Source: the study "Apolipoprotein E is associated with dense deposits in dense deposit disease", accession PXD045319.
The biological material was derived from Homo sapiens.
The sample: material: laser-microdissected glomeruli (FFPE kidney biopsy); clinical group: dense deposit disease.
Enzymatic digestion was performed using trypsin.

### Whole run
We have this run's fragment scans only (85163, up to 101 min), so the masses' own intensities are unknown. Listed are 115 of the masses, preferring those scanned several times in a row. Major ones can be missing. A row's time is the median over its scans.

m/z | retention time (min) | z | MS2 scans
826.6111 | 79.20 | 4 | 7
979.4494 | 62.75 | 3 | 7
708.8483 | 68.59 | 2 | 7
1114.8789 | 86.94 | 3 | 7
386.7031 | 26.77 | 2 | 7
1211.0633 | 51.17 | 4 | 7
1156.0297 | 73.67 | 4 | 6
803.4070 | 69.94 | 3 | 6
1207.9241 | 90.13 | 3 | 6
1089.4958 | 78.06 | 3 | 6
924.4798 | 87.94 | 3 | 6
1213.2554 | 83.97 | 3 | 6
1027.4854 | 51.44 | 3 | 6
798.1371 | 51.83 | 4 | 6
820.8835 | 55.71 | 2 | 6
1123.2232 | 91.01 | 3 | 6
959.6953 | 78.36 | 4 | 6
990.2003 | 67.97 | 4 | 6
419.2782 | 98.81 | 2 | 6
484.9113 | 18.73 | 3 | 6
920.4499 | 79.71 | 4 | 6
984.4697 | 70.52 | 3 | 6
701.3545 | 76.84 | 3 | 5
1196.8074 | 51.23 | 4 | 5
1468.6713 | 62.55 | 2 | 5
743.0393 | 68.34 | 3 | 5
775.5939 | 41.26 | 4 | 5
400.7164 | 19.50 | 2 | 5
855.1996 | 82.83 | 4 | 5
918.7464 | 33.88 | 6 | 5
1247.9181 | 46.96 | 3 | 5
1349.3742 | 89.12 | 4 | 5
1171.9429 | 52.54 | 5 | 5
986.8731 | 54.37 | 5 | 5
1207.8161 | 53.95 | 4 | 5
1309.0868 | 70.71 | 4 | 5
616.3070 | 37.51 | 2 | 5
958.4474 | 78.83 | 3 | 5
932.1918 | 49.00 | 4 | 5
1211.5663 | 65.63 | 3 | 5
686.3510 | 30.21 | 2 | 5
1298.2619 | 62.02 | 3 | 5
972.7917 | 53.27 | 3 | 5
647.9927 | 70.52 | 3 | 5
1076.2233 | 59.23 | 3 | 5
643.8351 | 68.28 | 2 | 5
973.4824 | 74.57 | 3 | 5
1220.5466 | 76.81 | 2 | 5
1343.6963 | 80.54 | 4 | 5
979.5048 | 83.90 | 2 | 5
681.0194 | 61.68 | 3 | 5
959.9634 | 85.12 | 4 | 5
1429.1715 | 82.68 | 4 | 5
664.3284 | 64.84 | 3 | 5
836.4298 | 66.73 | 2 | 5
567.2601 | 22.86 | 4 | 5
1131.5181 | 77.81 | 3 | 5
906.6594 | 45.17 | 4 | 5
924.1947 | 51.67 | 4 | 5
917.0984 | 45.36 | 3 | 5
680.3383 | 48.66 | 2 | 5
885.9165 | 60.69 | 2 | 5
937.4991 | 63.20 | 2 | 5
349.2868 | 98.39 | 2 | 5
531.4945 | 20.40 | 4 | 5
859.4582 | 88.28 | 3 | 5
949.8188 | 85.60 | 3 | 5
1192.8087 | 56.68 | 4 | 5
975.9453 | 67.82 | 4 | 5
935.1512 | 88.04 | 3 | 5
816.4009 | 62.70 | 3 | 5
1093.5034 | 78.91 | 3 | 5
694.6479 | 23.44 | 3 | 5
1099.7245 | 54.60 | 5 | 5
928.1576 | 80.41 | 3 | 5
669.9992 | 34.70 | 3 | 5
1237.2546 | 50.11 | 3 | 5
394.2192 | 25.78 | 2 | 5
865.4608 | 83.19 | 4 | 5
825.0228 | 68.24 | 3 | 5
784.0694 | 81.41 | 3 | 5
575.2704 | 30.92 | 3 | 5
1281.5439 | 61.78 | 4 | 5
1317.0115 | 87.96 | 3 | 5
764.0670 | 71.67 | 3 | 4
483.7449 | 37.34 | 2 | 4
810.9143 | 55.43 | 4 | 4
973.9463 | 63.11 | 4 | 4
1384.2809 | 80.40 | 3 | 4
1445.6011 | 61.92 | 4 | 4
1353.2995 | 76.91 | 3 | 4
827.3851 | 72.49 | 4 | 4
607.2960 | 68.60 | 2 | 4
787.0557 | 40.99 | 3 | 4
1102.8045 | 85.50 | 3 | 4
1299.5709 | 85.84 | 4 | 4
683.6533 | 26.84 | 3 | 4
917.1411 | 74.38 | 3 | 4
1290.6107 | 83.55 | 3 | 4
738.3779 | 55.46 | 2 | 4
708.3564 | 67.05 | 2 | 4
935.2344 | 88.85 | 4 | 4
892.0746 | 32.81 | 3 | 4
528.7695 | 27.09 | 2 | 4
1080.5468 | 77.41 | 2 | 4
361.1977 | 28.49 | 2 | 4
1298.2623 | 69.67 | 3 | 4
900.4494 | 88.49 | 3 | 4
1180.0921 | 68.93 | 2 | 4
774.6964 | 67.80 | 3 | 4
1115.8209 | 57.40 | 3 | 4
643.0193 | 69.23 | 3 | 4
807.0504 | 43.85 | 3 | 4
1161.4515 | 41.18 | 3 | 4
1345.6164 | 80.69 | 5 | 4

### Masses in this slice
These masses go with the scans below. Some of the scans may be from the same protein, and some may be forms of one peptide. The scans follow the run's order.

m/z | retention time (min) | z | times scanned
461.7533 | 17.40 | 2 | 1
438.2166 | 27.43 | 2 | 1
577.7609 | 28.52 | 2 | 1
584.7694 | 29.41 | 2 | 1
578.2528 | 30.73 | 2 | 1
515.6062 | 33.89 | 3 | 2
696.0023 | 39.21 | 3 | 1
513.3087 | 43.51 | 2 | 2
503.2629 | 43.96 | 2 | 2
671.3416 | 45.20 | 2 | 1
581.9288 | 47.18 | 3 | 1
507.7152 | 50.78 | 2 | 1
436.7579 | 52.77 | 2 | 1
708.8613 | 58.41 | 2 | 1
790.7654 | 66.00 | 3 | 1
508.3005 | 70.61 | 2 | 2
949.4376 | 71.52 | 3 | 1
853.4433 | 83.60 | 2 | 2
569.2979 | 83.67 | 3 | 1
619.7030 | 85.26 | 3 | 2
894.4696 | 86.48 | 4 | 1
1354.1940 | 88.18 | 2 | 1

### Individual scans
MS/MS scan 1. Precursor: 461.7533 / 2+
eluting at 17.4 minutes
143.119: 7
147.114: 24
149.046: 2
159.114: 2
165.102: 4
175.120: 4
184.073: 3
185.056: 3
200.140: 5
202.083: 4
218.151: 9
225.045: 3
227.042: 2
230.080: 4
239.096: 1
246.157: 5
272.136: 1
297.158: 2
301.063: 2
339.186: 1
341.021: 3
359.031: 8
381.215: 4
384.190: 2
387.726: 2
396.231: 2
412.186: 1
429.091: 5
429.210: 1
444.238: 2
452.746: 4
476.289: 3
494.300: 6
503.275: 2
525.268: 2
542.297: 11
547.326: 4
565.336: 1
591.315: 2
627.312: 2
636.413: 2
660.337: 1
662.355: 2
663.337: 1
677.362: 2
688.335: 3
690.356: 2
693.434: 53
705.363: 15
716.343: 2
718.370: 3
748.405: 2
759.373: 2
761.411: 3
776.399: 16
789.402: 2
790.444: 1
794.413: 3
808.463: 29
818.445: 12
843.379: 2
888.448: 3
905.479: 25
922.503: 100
Peak annotations: 147.114 = y1+, 200.140 = y2-H2O+, 202.083 = a2+, 218.151 = y2+, 230.080 = b2+, 381.215 = y3+, 412.186 = b4-NH3+, 429.210 = b4+, 476.289 = y4-H2O+, 494.300 = y4+, 525.268 = b5-NH3+, 542.297 = b5+, 636.413 = y5+, 677.362 = a6+, 688.335 = b6-NH3+, 693.434 = y6+, 705.363 = b6+, 748.405 = a7+, 759.373 = b7-NH3+, 776.399 = b7+, 790.444 = y7-H2O+, 808.463 = y7+, 922.503 = prec+
Putative peptide: NDGK[+14.0157]LYAK (0.90)
Source protein: Complement factor H-related protein 5 (CFHR5, Q9BXR6)

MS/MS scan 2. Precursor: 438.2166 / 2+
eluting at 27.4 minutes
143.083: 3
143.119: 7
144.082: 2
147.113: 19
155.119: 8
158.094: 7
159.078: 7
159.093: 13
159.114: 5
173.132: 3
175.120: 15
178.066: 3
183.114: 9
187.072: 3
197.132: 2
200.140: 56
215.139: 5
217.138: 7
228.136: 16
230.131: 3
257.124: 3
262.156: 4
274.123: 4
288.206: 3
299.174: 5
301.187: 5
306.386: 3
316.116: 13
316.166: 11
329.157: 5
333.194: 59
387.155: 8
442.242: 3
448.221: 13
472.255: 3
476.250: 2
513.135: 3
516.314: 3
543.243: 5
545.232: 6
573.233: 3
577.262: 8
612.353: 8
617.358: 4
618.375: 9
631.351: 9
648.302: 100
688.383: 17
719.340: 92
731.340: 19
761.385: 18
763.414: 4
Peak annotations: 143.083 = int. AA, 147.113 = y1+, 159.093 = immonium W, 200.140 = a2+, 228.136 = b2+, 299.174 = b3+, 316.116 = int. AED, 316.166 = y2-NH3+, 333.194 = y2+, 387.155 = int. AAED, 448.221 = y3+, 543.243 = b5+, 577.262 = y4+, 648.302 = y5+, 719.340 = y6+
Putative peptide: [+57.0215]-VAAEDWK (0.85)
Source protein: Immunoglobulin heavy constant alpha 1 (IGHA1, P01876) (or a close relative)

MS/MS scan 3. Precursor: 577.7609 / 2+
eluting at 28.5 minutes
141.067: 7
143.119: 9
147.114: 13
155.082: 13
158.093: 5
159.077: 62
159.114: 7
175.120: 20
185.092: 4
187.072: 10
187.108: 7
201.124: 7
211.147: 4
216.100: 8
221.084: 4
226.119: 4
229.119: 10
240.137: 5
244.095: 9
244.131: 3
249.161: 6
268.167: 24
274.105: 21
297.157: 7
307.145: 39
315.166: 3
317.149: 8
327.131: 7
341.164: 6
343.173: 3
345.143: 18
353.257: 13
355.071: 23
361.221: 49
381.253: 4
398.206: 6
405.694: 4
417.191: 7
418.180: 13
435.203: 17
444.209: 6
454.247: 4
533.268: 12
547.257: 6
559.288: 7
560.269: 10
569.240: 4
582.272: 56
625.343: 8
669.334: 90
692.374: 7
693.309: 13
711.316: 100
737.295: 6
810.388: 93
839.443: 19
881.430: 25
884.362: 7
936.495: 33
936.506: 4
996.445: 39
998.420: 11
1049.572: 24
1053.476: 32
Peak annotations: 141.067 = b2-H2O+, 147.114 = y1+, 159.077 = b2+, 187.072 = int. DA, 201.124 = int. VE-CO, 229.119 = int. VE, 244.095 = int. GDA, 274.105 = b3+, 307.145 = y2+, 317.149 = a4+, 327.131 = b4-H2O+, 345.143 = b4+, 405.694 = y6++, 417.191 = y3-H2O+, 418.180 = y3-NH3+, 435.203 = y3+, 444.209 = b5+, 582.272 = y4+, 693.309 = y5-H2O+, 711.316 = y5+, 810.388 = y6+, 881.430 = y7+, 996.445 = y8+, 1053.476 = y9+
Putative peptide: TGDAVEFQC[+57.0215]K (0.99)
Source protein: Complement factor H-related protein 5 (CFHR5, Q9BXR6)

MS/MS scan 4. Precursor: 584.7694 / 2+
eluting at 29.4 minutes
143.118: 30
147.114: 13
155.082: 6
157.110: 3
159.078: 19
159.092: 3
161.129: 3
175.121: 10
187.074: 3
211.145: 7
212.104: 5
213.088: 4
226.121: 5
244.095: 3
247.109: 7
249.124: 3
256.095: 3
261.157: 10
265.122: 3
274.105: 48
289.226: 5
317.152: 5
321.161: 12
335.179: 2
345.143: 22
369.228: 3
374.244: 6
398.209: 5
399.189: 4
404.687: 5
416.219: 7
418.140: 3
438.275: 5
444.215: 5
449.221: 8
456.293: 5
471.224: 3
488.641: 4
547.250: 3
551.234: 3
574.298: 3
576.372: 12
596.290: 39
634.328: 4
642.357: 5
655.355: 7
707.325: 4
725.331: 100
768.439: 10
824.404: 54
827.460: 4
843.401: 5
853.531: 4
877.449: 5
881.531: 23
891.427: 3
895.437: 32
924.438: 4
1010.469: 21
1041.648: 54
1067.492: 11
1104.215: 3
Against scan 3, the neutral mass is about 14.02 Da heavier. The peaks in common include scan 3's b2+, b3+, b4+, b5+ and y1+. Shifted by that mass: that scan's y2+ to 321.161, y3+ to 449.221, y4+ to 596.290, y5+ to 725.331, y6+ to 824.404.
Peak annotations: 147.114 = y1+, 159.078 = b2+, 187.074 = int. DA, 244.095 = int. GDA, 256.095 = b3-H2O+, 274.105 = b3+, 321.161 = y2+, 345.143 = b4+, 416.219 = a5+, 444.215 = b5+, 449.221 = y3+, 596.290 = y4+, 707.325 = y5-H2O+, 725.331 = y5+, 824.404 = y6+, 895.437 = y7+, 1010.469 = y8+, 1067.492 = y9+
Putative peptide: TGDAVEFQC[+71.0371]K (0.90)
Source protein: Complement factor H-related protein 5 (CFHR5, Q9BXR6)

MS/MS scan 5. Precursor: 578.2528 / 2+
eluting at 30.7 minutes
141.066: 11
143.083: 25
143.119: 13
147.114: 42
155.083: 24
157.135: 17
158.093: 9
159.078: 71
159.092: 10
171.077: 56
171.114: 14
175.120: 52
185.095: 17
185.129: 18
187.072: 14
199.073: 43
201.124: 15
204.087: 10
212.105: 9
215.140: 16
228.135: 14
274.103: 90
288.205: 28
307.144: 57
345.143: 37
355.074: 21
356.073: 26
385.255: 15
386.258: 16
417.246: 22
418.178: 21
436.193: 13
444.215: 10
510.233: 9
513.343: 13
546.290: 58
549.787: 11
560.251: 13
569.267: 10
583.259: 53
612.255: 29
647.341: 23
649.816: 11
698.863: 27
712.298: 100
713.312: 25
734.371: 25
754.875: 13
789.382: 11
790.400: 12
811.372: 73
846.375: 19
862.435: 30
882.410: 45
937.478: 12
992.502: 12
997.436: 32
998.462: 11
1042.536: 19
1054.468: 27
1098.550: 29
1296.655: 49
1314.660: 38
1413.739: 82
Against scan 3, this peptide measures about 0.98 Da heavier. Recurring here: that scan's b2+, b3+, b4+, b5+, y1+ and y2+. Shifted by that mass: that scan's y3+ to 436.193, y4+ to 583.259, y5+ to 712.298, y6+ to 811.372, y7+ to 882.410.
Peak annotations: 141.066 = b2-H2O+, 147.114 = y1+, 159.078 = b2+, 274.103 = b3+, 307.144 = y2+, 345.143 = b4+, 418.178 = y3-H2O+, 436.193 = y3+, 444.215 = b5+, 583.259 = y4+, 712.298 = y5+, 811.372 = y6+, 882.410 = y7+, 997.436 = y8+, 1054.468 = y9+
Putative peptide: TGDAVEFQ[+0.9840]C[+57.0215]K (0.99)
Source protein: Complement factor H-related protein 5 (CFHR5, Q9BXR6)

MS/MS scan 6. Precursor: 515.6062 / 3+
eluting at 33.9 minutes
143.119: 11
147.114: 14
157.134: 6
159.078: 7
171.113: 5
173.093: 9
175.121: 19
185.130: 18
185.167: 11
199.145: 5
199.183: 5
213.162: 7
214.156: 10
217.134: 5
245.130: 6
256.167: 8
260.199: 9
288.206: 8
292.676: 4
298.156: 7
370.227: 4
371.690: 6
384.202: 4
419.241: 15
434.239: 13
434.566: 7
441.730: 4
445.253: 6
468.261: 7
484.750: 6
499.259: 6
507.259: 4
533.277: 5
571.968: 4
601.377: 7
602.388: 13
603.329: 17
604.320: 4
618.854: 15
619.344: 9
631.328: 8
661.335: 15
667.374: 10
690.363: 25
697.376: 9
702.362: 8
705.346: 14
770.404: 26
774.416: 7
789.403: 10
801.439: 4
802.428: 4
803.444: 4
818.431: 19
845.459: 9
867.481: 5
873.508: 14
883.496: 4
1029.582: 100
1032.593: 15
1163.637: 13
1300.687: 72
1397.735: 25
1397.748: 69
Peak annotations: 175.121 = y1+, 217.134 = a2+, 245.130 = b2+, 371.690 = b6++, 419.241 = y3+, 603.329 = y5+, 690.363 = y6+, 803.444 = y7+, 1163.637 = y10+, 1300.687 = y11+, 1397.735 = y12+
Putative peptide: FPHK[+14.0157]AM[+15.9949]ISSPPFR (0.85)
Source protein: Complement factor H-related protein 5 (CFHR5, Q9BXR6)

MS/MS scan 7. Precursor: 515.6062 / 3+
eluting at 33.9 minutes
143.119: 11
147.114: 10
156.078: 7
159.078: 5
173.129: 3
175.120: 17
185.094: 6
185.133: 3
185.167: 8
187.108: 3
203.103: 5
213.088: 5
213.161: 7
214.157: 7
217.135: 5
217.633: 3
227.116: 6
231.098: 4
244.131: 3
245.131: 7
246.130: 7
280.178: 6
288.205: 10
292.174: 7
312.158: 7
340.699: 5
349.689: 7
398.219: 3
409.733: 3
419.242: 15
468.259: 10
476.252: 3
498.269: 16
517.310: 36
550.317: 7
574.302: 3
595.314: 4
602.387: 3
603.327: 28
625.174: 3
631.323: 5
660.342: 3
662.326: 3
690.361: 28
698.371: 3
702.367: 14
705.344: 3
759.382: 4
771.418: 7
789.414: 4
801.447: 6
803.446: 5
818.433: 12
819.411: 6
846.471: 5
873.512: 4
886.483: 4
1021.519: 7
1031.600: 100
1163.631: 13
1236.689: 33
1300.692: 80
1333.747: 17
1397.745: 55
Same precursor as scan 6 and at about the same time. Shared peaks include scan 6's y1+, y3+, y5+, y6+, y7+, y10+, y11+ and y12+.
Peak annotations: 175.120 = y1+, 217.135 = a2+, 227.116 = b2-H2O+, 245.131 = b2+, 419.242 = y3+, 603.327 = y5+, 690.361 = y6+, 803.446 = y7+, 886.483 = y8-CH4SO+, 1021.519 = y9+, 1163.631 = y10+, 1236.689 = y11-CH4SO+, 1300.692 = y11+, 1333.747 = y12-CH4SO+, 1397.745 = y12+
Putative peptide: FPHK[+14.0157]AM[+15.9949]ISSPPFR (0.90)
Source protein: Complement factor H-related protein 5 (CFHR5, Q9BXR6)

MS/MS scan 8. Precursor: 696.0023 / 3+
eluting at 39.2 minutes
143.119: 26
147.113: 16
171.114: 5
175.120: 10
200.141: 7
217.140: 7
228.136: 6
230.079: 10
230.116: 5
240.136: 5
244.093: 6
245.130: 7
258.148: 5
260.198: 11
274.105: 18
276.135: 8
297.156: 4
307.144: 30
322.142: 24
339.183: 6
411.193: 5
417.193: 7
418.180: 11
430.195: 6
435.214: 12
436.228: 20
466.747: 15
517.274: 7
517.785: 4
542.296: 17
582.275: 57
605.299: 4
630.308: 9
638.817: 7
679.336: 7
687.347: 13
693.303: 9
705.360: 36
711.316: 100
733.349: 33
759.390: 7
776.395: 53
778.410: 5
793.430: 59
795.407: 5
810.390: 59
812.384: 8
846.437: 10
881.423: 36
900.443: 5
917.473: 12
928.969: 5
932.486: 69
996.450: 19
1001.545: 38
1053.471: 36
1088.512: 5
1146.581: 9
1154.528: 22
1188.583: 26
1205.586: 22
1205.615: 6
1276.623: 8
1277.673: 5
Against scan 3, the neutral mass is about 931.48 Da heavier. Shared peaks include that scan's y1+, y2+, y4+, y5+, y6+, y7+, y8+ and y9+. Shifted by that mass: that scan's b3+ to 1205.586 (b11+ here), b4+ to 1276.623 (b12+ here).
Peak annotations: 143.119 = immonium K(ac), 147.113 = y1+, 171.114 = int. AV, 230.079 = b2+, 244.093 = int. GDA, 274.105 = int. TGD, 276.135 = int. FQ, 307.144 = y2+, 417.193 = y3-H2O+, 418.180 = y3-NH3+, 466.747 = b8++, 517.274 = b9++, 582.275 = y4+, 630.308 = b12-NH3++, 638.817 = b12++, 693.303 = y5-H2O+, 711.316 = y5+, 810.390 = y6+, 881.423 = y7+, 928.969 = y16++, 932.486 = b8+, 996.450 = y8+, 1053.471 = y9+, 1154.528 = y10+, 1205.586 = b11+, 1276.623 = b12+
Putative peptide: NDGKLYAK[+42.0106]TGDAVEFQC[+57.0215]K (0.65) / NDGK[+42.0106]LYAKTGDAVEFQC[+57.0215]K (0.20)
Same sequence; the site is what is uncertain.
Source protein: Complement factor H-related protein 5 (CFHR5, Q9BXR6)

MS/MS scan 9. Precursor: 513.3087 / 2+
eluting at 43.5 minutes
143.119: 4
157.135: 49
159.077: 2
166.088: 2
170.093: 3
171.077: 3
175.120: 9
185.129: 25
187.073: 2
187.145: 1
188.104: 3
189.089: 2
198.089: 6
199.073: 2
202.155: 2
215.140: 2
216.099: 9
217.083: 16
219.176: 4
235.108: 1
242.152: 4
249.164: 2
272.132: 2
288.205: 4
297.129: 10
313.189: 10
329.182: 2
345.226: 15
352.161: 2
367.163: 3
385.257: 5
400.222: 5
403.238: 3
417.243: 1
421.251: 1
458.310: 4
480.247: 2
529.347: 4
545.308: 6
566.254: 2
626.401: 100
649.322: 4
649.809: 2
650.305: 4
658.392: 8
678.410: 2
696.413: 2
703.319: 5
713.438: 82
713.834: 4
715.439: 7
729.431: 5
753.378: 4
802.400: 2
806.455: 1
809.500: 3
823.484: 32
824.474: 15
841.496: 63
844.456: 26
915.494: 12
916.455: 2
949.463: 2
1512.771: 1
Peak annotations: 157.135 = a2+, 175.120 = y1+, 185.129 = b2+, 188.104 = int. QS-CO, 198.089 = int. QS-H2O, 216.099 = int. QS, 242.152 = int. LQ, 288.205 = y2+, 313.189 = b3+, 329.182 = int. LQS, 345.226 = y3+, 400.222 = b4+, 421.251 = y8++, 458.310 = y4+, 480.247 = b5-NH3+, 529.347 = y5+, 626.401 = y6+, 696.413 = y7-NH3+, 713.438 = y7+, 823.484 = y8-H2O+, 824.474 = y8-NH3+, 841.496 = y8+
Putative peptide: ALQSPALGLR (0.99)
Source protein: Ras GTPase-activating-like protein IQGAP1 (IQGAP1, P46940)

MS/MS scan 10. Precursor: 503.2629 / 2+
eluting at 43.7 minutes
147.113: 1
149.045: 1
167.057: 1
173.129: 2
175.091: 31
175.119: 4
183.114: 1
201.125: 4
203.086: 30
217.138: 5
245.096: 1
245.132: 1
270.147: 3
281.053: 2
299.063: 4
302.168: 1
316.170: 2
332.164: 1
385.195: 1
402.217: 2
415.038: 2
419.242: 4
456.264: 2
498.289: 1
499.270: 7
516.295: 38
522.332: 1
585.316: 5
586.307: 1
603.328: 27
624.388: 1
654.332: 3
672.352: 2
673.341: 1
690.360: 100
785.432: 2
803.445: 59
Compared with scan 6, the neutral mass is about 539.29 Da lighter. The peaks in common include scan 6's y1+, y3+, y5+, y6+ and y7+.
Peak annotations: 173.129 = int. IS-CO, 175.091 = a2+, 175.119 = y1+, 183.114 = int. IS-H2O, 201.125 = int. IS, 203.086 = b2+, 217.138 = int. MI-CO, 245.132 = int. MI, 302.168 = y5++, 316.170 = b3+, 332.164 = int. MIS, 385.195 = b4-H2O+, 419.242 = y3+, 499.270 = y4-NH3+, 516.295 = y4+, 585.316 = y5-H2O+, 586.307 = y5-NH3+, 603.328 = y5+, 672.352 = y6-H2O+, 690.360 = y6+, 785.432 = y7-H2O+, 803.445 = y7+
Putative peptide: AMISSPPFR (0.99)
Source protein: Complement factor H-related protein 5 (CFHR5, Q9BXR6)

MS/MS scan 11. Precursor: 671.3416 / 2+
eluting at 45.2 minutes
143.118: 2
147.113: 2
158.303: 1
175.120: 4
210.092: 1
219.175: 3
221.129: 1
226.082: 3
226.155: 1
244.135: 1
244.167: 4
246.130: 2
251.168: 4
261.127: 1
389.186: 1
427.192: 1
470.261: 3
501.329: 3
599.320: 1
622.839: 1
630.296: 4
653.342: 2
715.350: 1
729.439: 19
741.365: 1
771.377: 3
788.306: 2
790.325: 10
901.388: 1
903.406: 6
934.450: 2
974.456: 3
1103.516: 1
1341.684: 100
Peak annotations: -
Putative peptide: no reliable match

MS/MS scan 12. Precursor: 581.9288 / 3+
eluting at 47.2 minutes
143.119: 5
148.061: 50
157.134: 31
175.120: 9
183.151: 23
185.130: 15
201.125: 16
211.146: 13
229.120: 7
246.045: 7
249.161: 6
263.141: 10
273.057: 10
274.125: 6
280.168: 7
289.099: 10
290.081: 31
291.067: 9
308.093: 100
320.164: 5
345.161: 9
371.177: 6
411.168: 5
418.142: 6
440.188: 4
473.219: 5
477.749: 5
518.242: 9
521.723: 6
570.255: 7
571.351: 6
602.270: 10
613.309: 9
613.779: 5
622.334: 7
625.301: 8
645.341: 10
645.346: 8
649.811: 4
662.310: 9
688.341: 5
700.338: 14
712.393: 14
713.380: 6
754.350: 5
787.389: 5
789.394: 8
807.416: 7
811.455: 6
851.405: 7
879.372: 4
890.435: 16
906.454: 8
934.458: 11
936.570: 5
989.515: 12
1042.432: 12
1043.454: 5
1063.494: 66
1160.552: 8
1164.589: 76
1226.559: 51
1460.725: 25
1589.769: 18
Peak annotations: 148.061 = y1+, 157.134 = a2+, 183.151 = int. PI-CO, 185.130 = b2+, 211.146 = int. PI, 274.125 = int. IC[+57.0215], 289.099 = int. C[+57.0215]Q, 290.081 = y2-H2O+, 308.093 = y2+, 345.161 = b3+, 371.177 = int. PIC[+57.0215], 418.142 = int. C[+57.0215]QE, 440.188 = int. FEY, 473.219 = b4+, 602.270 = b5+, 613.779 = b10++, 662.310 = b11++, 787.389 = b7+, 906.454 = a8+, 934.458 = b8+, 1063.494 = b9+, 1226.559 = b10+
Putative peptide: AIC[+57.0215]QEGKFEYPIC[+57.0215]E (0.99)
Source protein: Complement factor H-related protein 5 (CFHR5, Q9BXR6)

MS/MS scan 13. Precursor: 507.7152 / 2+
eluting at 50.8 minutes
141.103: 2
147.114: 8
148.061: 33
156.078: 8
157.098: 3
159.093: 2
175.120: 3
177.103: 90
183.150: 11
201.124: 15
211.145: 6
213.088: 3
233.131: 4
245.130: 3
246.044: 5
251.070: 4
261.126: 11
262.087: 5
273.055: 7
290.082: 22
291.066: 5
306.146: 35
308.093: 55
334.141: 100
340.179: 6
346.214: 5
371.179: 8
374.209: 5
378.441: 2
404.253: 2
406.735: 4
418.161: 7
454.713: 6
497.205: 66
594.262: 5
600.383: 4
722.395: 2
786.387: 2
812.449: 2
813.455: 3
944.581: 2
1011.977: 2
Against scan 12, this peptide measures about 729.35 Da lighter. The peaks in common include that scan's y1+ and y2+. Moved by the same mass: scan 12's b9+ to 334.141 (b2+ here), b10+ to 497.205 (b3+ here).
Peak annotations: 148.061 = y1+, 177.103 = a1+, 183.150 = int. PI-CO, 211.145 = int. PI, 233.131 = int. YP-CO, 261.126 = int. YP, 290.082 = y2-H2O+, 306.146 = a2+, 308.093 = y2+, 334.141 = b2+, 371.179 = int. PIC[+57.0215], 374.209 = int. YPI, 497.205 = b3+, 594.262 = b4+
Putative peptide: [+57.0215]-FEYPIC[+57.0215]E (0.70)
Source protein: Complement factor H-related protein 5 (CFHR5, Q9BXR6), if the peptide is right

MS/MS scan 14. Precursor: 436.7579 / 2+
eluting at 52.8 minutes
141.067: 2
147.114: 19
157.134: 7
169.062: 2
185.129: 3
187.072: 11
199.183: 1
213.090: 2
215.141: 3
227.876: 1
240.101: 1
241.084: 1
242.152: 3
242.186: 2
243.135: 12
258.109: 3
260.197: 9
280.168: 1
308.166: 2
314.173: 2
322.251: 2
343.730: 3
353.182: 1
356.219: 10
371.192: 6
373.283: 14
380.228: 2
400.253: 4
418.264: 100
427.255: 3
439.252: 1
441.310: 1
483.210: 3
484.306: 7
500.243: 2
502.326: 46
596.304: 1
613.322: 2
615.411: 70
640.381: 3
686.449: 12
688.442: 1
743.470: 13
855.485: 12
Peak annotations: 147.114 = y1+, 215.141 = int. LE-CO, 240.101 = b2-H2O+, 241.084 = b2-NH3+, 242.152 = int. QL, 242.186 = y2-H2O+, 243.135 = int. LE, 258.109 = b2+, 260.197 = y2+, 353.182 = b3-H2O+, 356.219 = int. LEL, 371.192 = b3+, 373.283 = y3+, 483.210 = b4-NH3+, 500.243 = b4+, 502.326 = y4+, 613.322 = b5+, 615.411 = y5+, 743.470 = y6+
Putative peptide: EQLELLK (0.99)
Source protein: SUN domain-containing protein 3 (SUN3, Q8TAQ9)

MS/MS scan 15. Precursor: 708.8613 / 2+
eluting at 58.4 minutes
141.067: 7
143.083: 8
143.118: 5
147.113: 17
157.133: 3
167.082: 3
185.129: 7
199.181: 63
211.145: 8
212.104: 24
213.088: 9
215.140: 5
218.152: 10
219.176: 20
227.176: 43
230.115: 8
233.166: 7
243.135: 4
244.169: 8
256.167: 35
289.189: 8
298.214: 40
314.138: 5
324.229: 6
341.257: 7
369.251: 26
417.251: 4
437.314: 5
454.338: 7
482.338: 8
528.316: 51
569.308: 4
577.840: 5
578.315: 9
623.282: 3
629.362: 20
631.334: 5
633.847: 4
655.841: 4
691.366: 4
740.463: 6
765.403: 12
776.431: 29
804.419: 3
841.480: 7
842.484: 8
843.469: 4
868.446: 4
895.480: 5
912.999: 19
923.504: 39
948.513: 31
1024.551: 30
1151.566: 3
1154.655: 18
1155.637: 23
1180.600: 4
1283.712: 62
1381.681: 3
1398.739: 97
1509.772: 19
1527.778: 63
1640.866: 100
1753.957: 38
Peak annotations: 141.067 = b2-H2O+, 147.113 = y1+, 212.104 = b3-H2O+, 230.115 = b3+, 528.316 = y5+, 623.282 = b6-H2O+, 629.362 = y6+, 776.431 = y7+, 923.504 = y8+, 1024.551 = y9+
Putative peptide: GTAYTFFTPGNLK (0.99)
Source protein: Probable ATP-dependent RNA helicase DDX17 (DDX17, Q92841)
Looks chimeric with: LLAALLEDEGGSGRPLLQAAK (3+, m/z 708.07): 218.152 = y2+, 227.176 = b2+, 289.189 = y3+, 298.214 = b3+, 369.251 = b4+, 482.338 = b5+, 1283.712 = y13+, 1398.739 = y14+, 1527.778 = y15+, 1640.866 = y16+, 1753.957 = y17+

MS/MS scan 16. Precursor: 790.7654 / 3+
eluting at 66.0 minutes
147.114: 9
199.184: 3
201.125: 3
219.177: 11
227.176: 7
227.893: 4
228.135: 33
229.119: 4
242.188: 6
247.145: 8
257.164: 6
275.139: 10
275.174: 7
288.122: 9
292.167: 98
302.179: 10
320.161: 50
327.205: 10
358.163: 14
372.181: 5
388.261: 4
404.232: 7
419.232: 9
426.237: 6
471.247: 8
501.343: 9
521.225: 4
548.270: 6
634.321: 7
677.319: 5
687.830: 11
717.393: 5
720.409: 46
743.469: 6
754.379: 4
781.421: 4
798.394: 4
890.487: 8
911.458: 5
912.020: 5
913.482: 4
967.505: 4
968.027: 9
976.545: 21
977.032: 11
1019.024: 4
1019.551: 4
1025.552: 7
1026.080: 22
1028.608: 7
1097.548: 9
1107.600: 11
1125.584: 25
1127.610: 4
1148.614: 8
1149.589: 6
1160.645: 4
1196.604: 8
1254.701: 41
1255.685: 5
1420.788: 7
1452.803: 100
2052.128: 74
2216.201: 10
Peak annotations: 147.114 = y1+, 199.184 = int. IL-CO, 201.125 = int. VE-CO, 227.176 = int. IL, 229.119 = int. VE, 242.188 = int. LK, 257.164 = y2-H2O+, 275.174 = y2+, 292.167 = a2+, 320.161 = b2+, 327.205 = int. KPT, 358.163 = int. VEE, 372.181 = int. EEL, 388.261 = y3+, 419.232 = b3+, 471.247 = int. VEEL, 501.343 = y4+, 521.225 = int. YVEE, 548.270 = b4+, 677.319 = b5+, 743.469 = y6+, 912.020 = y16++, 968.027 = y17-NH3++, 976.545 = y17++, 1026.080 = y18++, 1028.608 = y9+, 1107.600 = y19++, 1254.701 = y11+, 1452.803 = y13+
Putative peptide: [+57.0215]-VYVEELKPTPEGDLEILLQK (0.90)
Source protein: Beta-lactoglobulin (LGB, P02754, Bos taurus), a common contaminant

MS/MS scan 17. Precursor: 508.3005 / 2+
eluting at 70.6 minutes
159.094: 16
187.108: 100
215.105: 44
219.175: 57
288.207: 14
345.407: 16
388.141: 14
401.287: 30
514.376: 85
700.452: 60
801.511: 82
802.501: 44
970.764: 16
Peak annotations: 159.094 = immonium W, 187.108 = a2+, 215.105 = b2+, 288.207 = y2+, 401.287 = y3+, 514.376 = y4+, 700.452 = y5+, 801.511 = y6+
Putative peptide: DVTWILLR (0.99)
Source protein: Vascular endothelial growth factor receptor 1 (FLT1, P17948)

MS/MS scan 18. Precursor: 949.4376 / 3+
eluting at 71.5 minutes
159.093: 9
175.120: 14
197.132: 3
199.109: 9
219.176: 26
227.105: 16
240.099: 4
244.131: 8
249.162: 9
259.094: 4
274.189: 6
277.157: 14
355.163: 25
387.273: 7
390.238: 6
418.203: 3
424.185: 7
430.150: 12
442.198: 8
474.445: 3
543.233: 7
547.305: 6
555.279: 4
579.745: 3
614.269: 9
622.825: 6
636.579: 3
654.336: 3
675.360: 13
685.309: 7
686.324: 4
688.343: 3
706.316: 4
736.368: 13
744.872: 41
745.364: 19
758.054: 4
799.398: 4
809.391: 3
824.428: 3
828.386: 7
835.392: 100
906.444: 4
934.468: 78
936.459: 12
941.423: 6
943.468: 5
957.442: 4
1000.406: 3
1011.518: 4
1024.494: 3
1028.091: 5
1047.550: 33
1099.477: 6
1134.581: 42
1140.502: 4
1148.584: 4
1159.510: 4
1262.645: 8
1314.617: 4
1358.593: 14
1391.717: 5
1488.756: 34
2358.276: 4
Peak annotations: -
Putative peptide: none found

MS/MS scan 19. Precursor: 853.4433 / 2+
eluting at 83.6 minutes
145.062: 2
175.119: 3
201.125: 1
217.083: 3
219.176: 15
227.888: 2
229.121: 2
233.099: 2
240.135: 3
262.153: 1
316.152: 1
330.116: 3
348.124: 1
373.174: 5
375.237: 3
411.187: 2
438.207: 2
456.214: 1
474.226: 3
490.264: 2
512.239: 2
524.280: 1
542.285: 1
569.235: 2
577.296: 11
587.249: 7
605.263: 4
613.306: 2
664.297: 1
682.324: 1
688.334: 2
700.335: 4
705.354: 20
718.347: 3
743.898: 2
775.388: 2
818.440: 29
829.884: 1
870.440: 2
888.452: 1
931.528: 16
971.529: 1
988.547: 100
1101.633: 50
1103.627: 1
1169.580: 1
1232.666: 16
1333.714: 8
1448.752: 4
Peak annotations: 145.062 = b2+, 175.119 = y1+, 201.125 = int. SL, 217.083 = int. DT, 229.121 = int. LD, 233.099 = int. TM, 240.135 = b3-H2O+, 262.153 = y2+, 316.152 = int. SLD, 330.116 = int. DTM-H2O, 348.124 = int. DTM, 373.174 = b4+, 375.237 = y3+, 456.214 = b5-H2O+, 474.226 = b5+, 490.264 = y4+, 577.296 = y5+, 587.249 = b6-H2O+, 605.263 = b6+, 688.334 = y6-NH3+, 700.335 = b7-H2O+, 705.354 = y6+, 718.347 = b7+, 818.440 = y7+, 870.440 = b9-H2O+, 888.452 = b9+, 931.528 = y8+, 971.529 = y9-NH3+, 988.547 = y9+, 1101.633 = y10+, 1232.666 = y11+, 1333.714 = y12+, 1448.752 = y13+
Putative peptide: GSLDTMLGLLQSDLSR (0.99)
Source protein: Transforming growth factor beta-1-induced transcript 1 protein (TGFB1I1, O43294)

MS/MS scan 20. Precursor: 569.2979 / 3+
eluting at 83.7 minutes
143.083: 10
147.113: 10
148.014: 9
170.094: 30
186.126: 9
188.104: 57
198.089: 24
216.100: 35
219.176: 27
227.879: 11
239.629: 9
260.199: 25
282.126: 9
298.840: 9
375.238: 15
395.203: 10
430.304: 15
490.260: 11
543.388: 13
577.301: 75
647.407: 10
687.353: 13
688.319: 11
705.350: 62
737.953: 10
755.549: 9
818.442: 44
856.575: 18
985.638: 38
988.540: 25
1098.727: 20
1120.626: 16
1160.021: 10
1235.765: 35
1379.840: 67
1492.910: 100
Same neutral mass as scan 19, at another charge and at about the same time. Recurring here: scan 19's y3+, y4+, y5+, y6+, y7+ and y9+.
Peak annotations: 375.238 = y3+, 490.260 = y4+, 577.301 = y5+, 687.353 = y6-H2O+, 688.319 = y6-NH3+, 705.350 = y6+, 818.442 = y7+, 988.540 = y9+
Putative peptide: GSLDTMLGLLQSDLSR (0.90)
Source protein: Transforming growth factor beta-1-induced transcript 1 protein (TGFB1I1, O43294)

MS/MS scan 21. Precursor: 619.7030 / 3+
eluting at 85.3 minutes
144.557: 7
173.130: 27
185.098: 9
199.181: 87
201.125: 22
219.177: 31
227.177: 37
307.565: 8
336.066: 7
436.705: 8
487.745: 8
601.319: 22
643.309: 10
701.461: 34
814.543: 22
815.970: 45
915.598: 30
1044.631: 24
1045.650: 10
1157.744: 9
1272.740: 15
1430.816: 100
Peak annotations: 173.130 = int. LS-CO, 199.181 = a2+, 201.125 = int. LS, 227.177 = b2+, 701.461 = y6+, 814.543 = y7+, 815.970 = y15++, 915.598 = y8+, 1044.631 = y9+, 1272.740 = y11+, 1430.816 = y13+
Putative peptide: ILSISADIETIGEILK[+14.0157]K (0.30) / ILSISADIETIGE[+14.0157]ILKK (0.05)
Same sequence; the site is what is uncertain.
Source protein: Heterogeneous nuclear ribonucleoprotein K (HNRNPK, P61978), if the peptide is right

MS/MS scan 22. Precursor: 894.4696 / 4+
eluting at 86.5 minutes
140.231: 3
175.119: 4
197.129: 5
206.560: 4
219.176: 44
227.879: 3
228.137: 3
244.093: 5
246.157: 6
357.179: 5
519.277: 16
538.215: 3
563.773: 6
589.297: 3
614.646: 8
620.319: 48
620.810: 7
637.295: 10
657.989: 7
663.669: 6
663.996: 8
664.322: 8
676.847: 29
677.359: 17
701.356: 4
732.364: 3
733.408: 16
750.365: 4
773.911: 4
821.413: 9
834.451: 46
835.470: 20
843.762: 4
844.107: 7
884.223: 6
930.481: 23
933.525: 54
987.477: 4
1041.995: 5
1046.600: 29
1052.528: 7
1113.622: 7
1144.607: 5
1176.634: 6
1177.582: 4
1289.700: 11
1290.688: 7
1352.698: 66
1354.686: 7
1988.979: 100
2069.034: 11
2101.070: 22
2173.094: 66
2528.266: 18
Peak annotations: 175.119 = y1+, 228.137 = int. LN, 244.093 = int. NE, 246.157 = y2+, 357.179 = int. LNE, 519.277 = y4+, 563.773 = b10++, 620.319 = y5+, 663.669 = b18+++, 676.847 = b12++, 701.356 = b19+++, 733.408 = y6+, 773.911 = b14++, 834.451 = y7+, 843.762 = b23+++, 930.481 = b17++, 933.525 = y8+, 1046.600 = y9+, 1289.700 = y11+, 1352.698 = b12+, 1988.979 = b18+, 2173.094 = b20+
Putative peptide: SGN[+0.9840]TFRPEVHLLPPPSEELALNELVTLTC[+57.0215]LAR (0.85)
Source protein: Immunoglobulin heavy constant alpha 1 (IGHA1, P01876) (or a close relative)

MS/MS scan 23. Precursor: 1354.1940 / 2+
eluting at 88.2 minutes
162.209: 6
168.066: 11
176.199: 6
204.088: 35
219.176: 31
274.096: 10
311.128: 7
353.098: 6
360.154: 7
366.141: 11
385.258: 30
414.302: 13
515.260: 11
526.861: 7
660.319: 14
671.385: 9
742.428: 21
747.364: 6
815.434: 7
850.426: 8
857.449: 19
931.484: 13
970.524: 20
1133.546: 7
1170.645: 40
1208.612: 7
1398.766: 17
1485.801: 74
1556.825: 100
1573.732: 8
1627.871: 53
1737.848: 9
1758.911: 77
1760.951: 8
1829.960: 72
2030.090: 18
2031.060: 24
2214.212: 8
Peak annotations: 385.258 = y3+, 515.260 = b5+, 660.319 = b6-H2O+, 671.385 = y6+, 742.428 = y7+, 857.449 = y8+, 931.484 = b9-H2O+, 970.524 = y9+, 1133.546 = b11-H2O+, 1170.645 = y11+, 1398.766 = y13+, 1485.801 = y14+, 1556.825 = y15+, 1627.871 = y16+, 1737.848 = b17+, 1758.911 = y17+, 1829.960 = y18+, 2030.090 = y20+
Putative peptide: VAGTWYSLAMAASDISLLDAQSAPLR (0.99)
Source protein: Beta-lactoglobulin (LGB, P02754, Bos taurus), a common contaminant

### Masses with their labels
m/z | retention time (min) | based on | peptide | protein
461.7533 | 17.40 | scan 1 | NDGK[+14.0157]LYAK | CFHR5
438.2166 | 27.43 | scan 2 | [+57.0215]-VAAEDWK | IGHA1 (or a close relative)
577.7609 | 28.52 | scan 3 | TGDAVEFQC[+57.0215]K | CFHR5
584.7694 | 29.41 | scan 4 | TGDAVEFQC[+71.0371]K | CFHR5
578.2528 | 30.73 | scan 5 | TGDAVEFQ[+0.9840]C[+57.0215]K | CFHR5
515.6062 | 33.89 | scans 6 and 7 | FPHK[+14.0157]AM[+15.9949]ISSPPFR | CFHR5
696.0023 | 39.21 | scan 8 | NDGKLYAK[+42.0106]TGDAVEFQC[+57.0215]K (site uncertain) | CFHR5
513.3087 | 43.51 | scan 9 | ALQSPALGLR | IQGAP1
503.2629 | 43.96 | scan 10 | AMISSPPFR | CFHR5
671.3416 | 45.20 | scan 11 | unknown | -
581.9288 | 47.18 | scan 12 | AIC[+57.0215]QEGKFEYPIC[+57.0215]E | CFHR5
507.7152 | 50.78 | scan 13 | [+57.0215]-FEYPIC[+57.0215]E (uncertain) | CFHR5, if the peptide is right
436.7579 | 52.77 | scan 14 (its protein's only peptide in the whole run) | EQLELLK | SUN3 (rests on one peptide)
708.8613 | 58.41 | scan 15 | GTAYTFFTPGNLK | DDX17
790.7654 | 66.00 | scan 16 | [+57.0215]-VYVEELKPTPEGDLEILLQK | LGB of Bos taurus, a contaminant
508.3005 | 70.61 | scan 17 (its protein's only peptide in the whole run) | DVTWILLR | FLT1 (rests on one peptide)
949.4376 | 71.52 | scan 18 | unknown | -
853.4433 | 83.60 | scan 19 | GSLDTMLGLLQSDLSR | TGFB1I1
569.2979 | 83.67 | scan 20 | GSLDTMLGLLQSDLSR | TGFB1I1
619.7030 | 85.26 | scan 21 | ILSISADIETIGEILK[+14.0157]K (only a guess) | HNRNPK, if the peptide is right
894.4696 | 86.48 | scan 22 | SGN[+0.9840]TFRPEVHLLPPPSEELALNELVTLTC[+57.0215]LAR | IGHA1 (or a close relative)
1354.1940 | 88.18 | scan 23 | VAGTWYSLAMAASDISLLDAQSAPLR | LGB of Bos taurus, a contaminant

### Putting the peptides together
- Scans 1, 3, 4, 5, 6, 7, 8, 10 and 12: 6 peptides of Complement factor H-related protein 5 (CFHR5, Q9BXR6). These scans cover residues 525-569 of its 569 residues. Scan 13 may belong here too.
- Scans 2 and 22: 2 peptides of Immunoglobulin heavy constant alpha 1 (IGHA1, P01876). These scans cover residues 222-253 and 300-306 of its 398 residues. Each could also come from a close relative.
- Scans 16 and 23: 2 peptides of Beta-lactoglobulin (LGB, P02754, Bos taurus), a common contaminant. These scans cover residues 31-76 of its 178 residues.